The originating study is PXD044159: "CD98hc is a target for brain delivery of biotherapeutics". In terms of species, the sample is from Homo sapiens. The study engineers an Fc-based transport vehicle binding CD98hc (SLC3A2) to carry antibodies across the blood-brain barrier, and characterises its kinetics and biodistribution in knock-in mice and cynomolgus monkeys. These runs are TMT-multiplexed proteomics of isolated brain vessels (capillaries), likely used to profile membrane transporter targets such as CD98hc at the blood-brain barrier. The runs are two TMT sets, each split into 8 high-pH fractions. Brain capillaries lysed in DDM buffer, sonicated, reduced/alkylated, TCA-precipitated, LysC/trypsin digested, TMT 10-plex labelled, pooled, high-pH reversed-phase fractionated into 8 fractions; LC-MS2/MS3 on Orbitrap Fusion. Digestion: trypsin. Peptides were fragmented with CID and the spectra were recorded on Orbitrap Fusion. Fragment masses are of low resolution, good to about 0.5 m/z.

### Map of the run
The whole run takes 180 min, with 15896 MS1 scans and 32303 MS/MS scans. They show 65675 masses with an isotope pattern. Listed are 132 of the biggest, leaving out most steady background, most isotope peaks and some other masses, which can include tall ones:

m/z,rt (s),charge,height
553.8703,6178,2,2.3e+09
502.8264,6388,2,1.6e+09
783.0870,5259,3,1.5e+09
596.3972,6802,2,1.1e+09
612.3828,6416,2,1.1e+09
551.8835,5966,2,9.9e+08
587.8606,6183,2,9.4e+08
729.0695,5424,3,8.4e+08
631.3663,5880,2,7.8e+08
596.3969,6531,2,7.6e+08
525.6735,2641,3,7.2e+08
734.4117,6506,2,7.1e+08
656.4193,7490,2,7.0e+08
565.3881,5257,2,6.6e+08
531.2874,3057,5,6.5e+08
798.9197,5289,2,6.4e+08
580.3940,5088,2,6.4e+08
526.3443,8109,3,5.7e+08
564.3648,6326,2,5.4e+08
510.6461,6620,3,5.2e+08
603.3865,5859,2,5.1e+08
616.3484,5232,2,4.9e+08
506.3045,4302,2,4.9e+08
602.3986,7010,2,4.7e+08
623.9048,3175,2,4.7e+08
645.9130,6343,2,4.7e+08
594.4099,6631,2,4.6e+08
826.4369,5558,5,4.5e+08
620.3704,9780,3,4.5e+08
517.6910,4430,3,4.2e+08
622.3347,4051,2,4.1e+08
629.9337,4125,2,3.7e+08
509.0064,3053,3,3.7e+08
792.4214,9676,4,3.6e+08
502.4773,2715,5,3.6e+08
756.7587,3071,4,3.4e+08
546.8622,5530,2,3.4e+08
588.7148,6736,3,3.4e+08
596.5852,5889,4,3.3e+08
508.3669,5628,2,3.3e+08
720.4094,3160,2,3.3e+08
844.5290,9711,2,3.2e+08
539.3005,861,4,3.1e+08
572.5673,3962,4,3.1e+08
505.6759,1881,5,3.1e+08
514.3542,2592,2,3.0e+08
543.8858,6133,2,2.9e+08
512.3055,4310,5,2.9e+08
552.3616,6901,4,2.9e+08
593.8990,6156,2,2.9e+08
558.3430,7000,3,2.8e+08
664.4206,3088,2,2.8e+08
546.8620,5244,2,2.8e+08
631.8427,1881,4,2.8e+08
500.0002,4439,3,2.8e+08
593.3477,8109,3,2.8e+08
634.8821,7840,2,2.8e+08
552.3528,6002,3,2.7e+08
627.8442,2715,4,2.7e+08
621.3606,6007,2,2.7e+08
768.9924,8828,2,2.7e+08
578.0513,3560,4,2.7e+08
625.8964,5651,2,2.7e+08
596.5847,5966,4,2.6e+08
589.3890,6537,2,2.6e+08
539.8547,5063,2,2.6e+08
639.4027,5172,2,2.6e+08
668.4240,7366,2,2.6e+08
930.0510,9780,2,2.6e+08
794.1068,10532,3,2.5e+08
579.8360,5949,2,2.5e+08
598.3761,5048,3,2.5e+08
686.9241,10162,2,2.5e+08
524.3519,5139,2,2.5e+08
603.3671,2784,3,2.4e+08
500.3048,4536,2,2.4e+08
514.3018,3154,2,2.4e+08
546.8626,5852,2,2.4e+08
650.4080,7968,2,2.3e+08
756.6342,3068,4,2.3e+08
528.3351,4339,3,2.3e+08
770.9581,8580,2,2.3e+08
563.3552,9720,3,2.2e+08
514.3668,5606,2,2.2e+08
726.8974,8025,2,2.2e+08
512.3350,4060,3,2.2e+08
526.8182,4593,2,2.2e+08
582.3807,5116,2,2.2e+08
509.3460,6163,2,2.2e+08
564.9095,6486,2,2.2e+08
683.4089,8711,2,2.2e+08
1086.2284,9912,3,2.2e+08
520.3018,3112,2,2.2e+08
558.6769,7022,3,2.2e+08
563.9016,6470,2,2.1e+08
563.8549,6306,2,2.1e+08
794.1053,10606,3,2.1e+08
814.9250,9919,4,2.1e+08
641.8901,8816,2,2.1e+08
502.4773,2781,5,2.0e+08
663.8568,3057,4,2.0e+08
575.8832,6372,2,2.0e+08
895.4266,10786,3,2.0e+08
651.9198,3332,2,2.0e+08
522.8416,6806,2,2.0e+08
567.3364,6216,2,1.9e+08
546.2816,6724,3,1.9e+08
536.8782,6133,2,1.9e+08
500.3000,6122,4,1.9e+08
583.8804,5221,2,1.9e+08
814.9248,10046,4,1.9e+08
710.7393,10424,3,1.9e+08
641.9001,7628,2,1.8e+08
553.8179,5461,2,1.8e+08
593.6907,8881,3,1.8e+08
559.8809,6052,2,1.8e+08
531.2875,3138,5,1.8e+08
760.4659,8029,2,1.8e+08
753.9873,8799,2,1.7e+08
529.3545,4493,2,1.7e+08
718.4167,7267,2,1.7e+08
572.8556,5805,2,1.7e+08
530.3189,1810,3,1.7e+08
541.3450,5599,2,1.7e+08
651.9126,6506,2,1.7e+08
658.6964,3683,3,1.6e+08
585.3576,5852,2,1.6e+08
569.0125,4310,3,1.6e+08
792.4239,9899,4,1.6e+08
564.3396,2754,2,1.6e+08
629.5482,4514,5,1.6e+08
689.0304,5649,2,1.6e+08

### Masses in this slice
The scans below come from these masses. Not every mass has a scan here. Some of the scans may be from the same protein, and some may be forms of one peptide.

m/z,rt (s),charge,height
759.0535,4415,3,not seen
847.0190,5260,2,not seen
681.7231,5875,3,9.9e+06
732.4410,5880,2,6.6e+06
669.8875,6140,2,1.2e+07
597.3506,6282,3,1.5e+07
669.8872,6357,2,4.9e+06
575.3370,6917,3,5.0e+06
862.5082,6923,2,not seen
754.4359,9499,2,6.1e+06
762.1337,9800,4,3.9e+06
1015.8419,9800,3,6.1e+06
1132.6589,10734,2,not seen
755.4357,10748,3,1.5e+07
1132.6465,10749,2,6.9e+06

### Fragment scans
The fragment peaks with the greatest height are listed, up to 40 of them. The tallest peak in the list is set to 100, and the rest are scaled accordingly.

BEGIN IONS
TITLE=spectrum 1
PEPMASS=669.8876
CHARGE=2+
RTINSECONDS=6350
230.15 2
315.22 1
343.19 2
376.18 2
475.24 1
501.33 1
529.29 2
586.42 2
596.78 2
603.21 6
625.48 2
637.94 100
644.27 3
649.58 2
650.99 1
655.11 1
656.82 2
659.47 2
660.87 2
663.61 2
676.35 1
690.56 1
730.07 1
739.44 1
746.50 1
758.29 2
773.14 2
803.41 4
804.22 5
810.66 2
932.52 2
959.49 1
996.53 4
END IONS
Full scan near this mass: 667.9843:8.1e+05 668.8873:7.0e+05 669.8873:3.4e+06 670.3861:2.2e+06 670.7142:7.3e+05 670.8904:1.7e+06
Best match: (tmt)-IWM(ox)GMVK(tmt)
Estimated probability: 85%
Protein: Carnitine O-palmitoyltransferase 1, liver isoform (CPT1A, P50416)
Fragment assignments:
b1: 343.19
parent-18^2: 660.87
y4: 663.61
y6: 996.53

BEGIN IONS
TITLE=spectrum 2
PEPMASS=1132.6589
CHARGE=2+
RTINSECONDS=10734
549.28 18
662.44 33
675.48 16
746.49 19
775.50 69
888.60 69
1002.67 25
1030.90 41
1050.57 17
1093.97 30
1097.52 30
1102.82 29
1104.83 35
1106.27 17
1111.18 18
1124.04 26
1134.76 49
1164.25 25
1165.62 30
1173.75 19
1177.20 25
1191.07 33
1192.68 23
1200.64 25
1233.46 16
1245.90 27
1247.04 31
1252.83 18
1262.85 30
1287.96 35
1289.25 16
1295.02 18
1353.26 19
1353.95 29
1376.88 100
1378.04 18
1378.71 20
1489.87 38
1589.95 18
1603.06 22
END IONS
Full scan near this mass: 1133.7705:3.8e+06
Best match: (tmt)-MSTLLINQPQYAWLK(tmt)
Estimated probability: 90%
Protein: Alpha-aminoadipic semialdehyde dehydrogenase (ALDH7A1, P49419)
Fragment assignments:
b3: 549.28
b4: 662.44
y3: 675.48
y4: 746.49
b5: 775.50
b6: 888.60
b7: 1002.67
parent-18^2: 1124.04
y7: 1134.76
y8: 1262.85
y9: 1376.88
y9 isotope: 1378.04
y10: 1489.87
b12: 1589.95
y11: 1603.06

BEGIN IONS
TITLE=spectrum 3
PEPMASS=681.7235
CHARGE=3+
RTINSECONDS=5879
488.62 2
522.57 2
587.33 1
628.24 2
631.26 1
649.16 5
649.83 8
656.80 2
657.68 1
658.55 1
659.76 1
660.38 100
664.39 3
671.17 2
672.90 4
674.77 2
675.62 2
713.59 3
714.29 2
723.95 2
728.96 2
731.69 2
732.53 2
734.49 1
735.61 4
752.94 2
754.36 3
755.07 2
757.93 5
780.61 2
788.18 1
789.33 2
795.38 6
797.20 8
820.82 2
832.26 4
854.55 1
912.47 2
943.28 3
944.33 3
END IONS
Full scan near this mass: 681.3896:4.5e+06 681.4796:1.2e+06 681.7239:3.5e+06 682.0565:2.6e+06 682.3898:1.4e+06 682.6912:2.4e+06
Best match: no confident match

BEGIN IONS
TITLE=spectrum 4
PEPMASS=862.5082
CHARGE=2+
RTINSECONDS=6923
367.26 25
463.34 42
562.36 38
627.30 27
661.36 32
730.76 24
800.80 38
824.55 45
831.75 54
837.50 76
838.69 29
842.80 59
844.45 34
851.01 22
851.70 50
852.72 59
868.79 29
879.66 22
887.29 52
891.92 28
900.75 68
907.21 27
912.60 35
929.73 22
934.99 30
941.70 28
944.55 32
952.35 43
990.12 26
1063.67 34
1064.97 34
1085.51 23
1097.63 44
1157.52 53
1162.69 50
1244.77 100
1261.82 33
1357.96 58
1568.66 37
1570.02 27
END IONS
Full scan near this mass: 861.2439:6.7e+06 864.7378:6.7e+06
Best match: (tmt)-HLFC(cam)LYVVSK(tmt)
Estimated probability: 90%
Protein: Carnitine O-palmitoyltransferase 1, liver isoform (CPT1A, P50416)
Fragment assignments:
b1: 367.26
y2: 463.34
y3: 562.36
b3: 627.30
y4: 661.36
y5: 824.55
b5: 900.75
b6: 1063.67
y7: 1097.63
b7: 1162.69
y8: 1244.77
b8: 1261.82
y9: 1357.96

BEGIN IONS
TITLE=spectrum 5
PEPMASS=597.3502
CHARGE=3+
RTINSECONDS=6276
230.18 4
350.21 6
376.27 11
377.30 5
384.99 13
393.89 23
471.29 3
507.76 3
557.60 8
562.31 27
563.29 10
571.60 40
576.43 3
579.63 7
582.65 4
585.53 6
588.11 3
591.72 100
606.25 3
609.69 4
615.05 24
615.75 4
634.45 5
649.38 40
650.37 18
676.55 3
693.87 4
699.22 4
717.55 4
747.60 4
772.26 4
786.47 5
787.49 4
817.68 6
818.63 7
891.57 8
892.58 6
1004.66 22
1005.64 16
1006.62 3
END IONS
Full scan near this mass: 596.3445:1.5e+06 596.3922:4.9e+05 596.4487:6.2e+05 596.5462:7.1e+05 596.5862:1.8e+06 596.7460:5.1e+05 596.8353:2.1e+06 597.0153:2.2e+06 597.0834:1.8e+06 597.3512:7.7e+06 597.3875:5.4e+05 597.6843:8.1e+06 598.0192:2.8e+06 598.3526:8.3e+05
Best match: (tmt)-QIYLSGLHSWK(tmt)
Estimated probability: 99%
Protein: Carnitine O-palmitoyltransferase 1, liver isoform (CPT1A, P50416)
Fragment assignments:
y1: 376.27
y4^2: 393.89
b2: 471.29
y2: 562.31
y2 isotope: 563.29
b8^2: 571.60
parent-18^3: 591.72
b9^2: 615.05
b3: 634.45
y3: 649.38
y3 isotope: 650.37
b4: 747.60
y4: 786.47
b6: 891.57
b7: 1004.66
b7 isotope: 1005.64

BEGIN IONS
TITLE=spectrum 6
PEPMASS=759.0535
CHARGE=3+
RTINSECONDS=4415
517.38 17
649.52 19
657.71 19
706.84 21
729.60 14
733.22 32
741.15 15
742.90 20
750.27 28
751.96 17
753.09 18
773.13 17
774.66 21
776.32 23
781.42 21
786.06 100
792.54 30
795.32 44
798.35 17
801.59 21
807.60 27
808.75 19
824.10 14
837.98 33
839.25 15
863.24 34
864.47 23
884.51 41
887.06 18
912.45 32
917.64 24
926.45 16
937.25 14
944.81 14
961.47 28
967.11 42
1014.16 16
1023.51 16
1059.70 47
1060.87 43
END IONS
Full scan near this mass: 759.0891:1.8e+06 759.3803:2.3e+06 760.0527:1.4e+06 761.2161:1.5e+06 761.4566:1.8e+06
Best match: (tmt)-LVC(cam)AQC(cam)PPGTFVQRPC(cam)R
Estimated probability: 90%
Protein: Tumor necrosis factor receptor superfamily member 6B (TNFRSF6B, O95407)
Fragment assignments:
y11^2 or b10^2: 657.71
parent-18^3: 753.09
b5: 801.59
y15^2: 917.64
b6: 961.47
y16^2: 967.11

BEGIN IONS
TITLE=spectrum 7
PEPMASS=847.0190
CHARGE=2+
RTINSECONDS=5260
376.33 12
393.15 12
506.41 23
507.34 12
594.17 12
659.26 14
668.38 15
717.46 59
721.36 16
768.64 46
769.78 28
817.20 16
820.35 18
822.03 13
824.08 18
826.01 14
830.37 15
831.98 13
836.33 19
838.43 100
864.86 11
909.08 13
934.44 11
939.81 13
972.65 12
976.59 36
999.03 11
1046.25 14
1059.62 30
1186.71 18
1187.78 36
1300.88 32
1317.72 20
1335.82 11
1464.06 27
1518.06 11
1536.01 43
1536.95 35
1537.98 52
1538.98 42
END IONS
Best match: (tmt)-YLQSVRPLMK(tmt)
Estimated probability: 99%
Protein: Carnitine O-palmitoyltransferase 1, liver isoform (CPT1A, P50416)
Fragment assignments:
y1: 376.33
b1: 393.15
b2: 506.41
y2: 507.34
y4: 717.46
b4: 721.36
b5: 820.35
parent-18^2: 838.43
y6: 972.65
b6: 976.59
y7: 1059.62
b8: 1186.71
y8: 1187.78
y9: 1300.88
b9: 1317.72

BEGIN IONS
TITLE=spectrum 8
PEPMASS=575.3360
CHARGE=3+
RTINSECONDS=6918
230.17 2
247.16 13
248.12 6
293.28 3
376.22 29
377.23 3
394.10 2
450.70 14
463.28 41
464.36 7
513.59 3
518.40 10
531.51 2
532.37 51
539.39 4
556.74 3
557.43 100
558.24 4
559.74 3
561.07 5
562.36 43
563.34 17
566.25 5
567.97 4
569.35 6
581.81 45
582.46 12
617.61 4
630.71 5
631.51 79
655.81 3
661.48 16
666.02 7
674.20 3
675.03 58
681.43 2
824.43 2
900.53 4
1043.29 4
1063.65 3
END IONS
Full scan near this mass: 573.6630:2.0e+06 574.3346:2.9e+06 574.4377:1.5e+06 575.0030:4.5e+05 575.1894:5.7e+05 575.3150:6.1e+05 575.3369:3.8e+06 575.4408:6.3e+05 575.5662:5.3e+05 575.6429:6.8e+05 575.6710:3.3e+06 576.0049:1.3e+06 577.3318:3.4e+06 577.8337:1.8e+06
The same neutral mass as scan 4, at another charge and at about the same time. Shared peaks include that scan's b5, b6, y2, y3, y4 and y5.
Best match: (tmt)-HLFC(cam)LYVVSK(tmt)
Estimated probability: 99%
Protein: Carnitine O-palmitoyltransferase 1, liver isoform (CPT1A, P50416)
Fragment assignments:
y1: 376.22
y1 isotope: 377.23
b5^2: 450.70
y2: 463.28
y2 isotope: 464.36
b6^2: 532.37
y3: 562.36
y3 isotope: 563.34
b7^2: 581.81
b8^2: 631.51
y4: 661.48
b9-18^2: 666.02
b9^2: 675.03
y5: 824.43
b5: 900.53
b6: 1063.65

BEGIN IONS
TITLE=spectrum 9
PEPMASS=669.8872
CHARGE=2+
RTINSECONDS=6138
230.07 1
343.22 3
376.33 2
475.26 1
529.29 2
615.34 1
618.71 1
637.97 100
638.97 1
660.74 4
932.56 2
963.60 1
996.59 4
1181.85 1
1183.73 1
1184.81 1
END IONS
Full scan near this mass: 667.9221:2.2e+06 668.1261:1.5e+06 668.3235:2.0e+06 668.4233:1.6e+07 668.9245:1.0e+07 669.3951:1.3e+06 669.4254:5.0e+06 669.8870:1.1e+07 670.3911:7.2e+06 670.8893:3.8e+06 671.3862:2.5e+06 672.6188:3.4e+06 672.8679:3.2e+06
Best match: (tmt)-IWMGM(ox)VK(tmt)
Estimated probability: 80%
Competing matches: (tmt)-IWM(ox)GMVK(tmt) - 5%
Protein: Carnitine O-palmitoyltransferase 1, liver isoform (CPT1A, P50416)
Fragment assignments (best match):
b1: 343.22
y1: 376.33
b6: 963.60
y6: 996.59

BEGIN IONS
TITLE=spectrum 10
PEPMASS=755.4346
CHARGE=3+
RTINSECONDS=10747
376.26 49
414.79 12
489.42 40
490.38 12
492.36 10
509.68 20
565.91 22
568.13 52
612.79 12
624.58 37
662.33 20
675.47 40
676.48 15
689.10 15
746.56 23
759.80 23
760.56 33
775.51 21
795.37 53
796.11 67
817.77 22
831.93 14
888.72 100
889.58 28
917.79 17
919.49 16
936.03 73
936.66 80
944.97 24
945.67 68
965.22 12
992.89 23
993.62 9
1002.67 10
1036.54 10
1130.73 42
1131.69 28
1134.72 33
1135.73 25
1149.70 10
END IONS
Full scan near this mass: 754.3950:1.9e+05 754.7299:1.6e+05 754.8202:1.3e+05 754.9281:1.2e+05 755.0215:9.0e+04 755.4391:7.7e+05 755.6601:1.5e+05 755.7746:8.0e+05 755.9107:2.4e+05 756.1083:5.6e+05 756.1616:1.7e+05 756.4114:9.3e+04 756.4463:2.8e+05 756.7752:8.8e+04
Same neutral mass as scan 2, in a different charge state and at about the same time. Shared peaks include scan 2's b4, b5, b7, y3, y4 and y7.
Best match: (tmt)-MSTLLINQPQYAWLK(tmt)
Estimated probability: 99%
Protein: Alpha-aminoadipic semialdehyde dehydrogenase (ALDH7A1, P49419)
Fragment assignments:
y1: 376.26
y2: 489.42
y2 isotope: 490.38
b8^2: 565.91
y7^2: 568.13
b4: 662.33
y3: 675.47
y3 isotope: 676.48
y9^2: 689.10
y4: 746.56
b5: 775.51
b12^2: 795.37
b13^2: 888.72
b14-18^2: 936.03
b14^2: 944.97
b7: 1002.67
b8: 1130.73
b8 isotope: 1131.69
y7: 1134.72
y7 isotope: 1135.73

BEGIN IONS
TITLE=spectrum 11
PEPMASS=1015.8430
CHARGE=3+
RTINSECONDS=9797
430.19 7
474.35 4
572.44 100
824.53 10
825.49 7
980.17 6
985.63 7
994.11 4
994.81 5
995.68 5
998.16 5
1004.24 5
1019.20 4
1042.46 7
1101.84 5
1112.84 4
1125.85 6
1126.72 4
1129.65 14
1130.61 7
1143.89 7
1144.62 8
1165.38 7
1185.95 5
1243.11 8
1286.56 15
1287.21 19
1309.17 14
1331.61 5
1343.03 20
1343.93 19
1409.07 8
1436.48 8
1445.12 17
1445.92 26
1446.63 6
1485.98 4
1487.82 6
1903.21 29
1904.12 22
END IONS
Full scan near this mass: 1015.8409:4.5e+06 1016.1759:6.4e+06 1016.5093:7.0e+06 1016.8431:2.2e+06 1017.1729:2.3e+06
Best match: (tmt)-MLSGGFGYSPFLSITDGNMPGTRPASR
Estimated probability: 90%
Protein: Myeloid leukemia factor 2 (MLF2, Q15773)
Fragment assignments:
y4: 430.19
b2: 474.35
y11^2: 572.44
y8-17: 824.53
y8-17 isotope: 825.49
b8: 1042.46
y21^2: 1112.84
b9: 1129.65
b9 isotope: 1130.61
y24^2: 1243.11
y25^2: 1286.56
y26^2: 1343.03
b26^2: 1436.48
b16: 1903.21
b16 isotope: 1904.12

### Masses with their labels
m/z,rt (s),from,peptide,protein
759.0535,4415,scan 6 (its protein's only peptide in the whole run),(tmt)-LVC(cam)AQC(cam)PPGTFVQRPC(cam)R,TNFRSF6B (rests on one peptide)
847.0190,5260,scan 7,(tmt)-YLQSVRPLMK(tmt),CPT1A
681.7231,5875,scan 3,unknown,-
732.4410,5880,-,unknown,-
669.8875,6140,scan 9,(tmt)-IWMGM(ox)VK(tmt) (site uncertain),CPT1A
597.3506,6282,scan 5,(tmt)-QIYLSGLHSWK(tmt),CPT1A
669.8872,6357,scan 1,(tmt)-IWM(ox)GMVK(tmt),CPT1A
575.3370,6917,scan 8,(tmt)-HLFC(cam)LYVVSK(tmt),CPT1A
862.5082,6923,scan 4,(tmt)-HLFC(cam)LYVVSK(tmt),CPT1A
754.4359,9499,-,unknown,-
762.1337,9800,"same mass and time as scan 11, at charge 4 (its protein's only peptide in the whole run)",(tmt)-MLSGGFGYSPFLSITDGNMPGTRPASR,MLF2 (rests on one peptide)
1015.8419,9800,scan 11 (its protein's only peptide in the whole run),(tmt)-MLSGGFGYSPFLSITDGNMPGTRPASR,MLF2 (rests on one peptide)
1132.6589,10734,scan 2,(tmt)-MSTLLINQPQYAWLK(tmt),ALDH7A1
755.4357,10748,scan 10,(tmt)-MSTLLINQPQYAWLK(tmt),ALDH7A1
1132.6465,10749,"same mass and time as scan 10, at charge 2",(tmt)-MSTLLINQPQYAWLK(tmt),ALDH7A1

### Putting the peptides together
- Scans 1, 4, 5, 7, 8 and 9: 4 peptides of Carnitine O-palmitoyltransferase 1, liver isoform (CPT1A, P50416). These scans cover residues 30-40, 149-155, 186-195 and 656-665 of its 773 residues.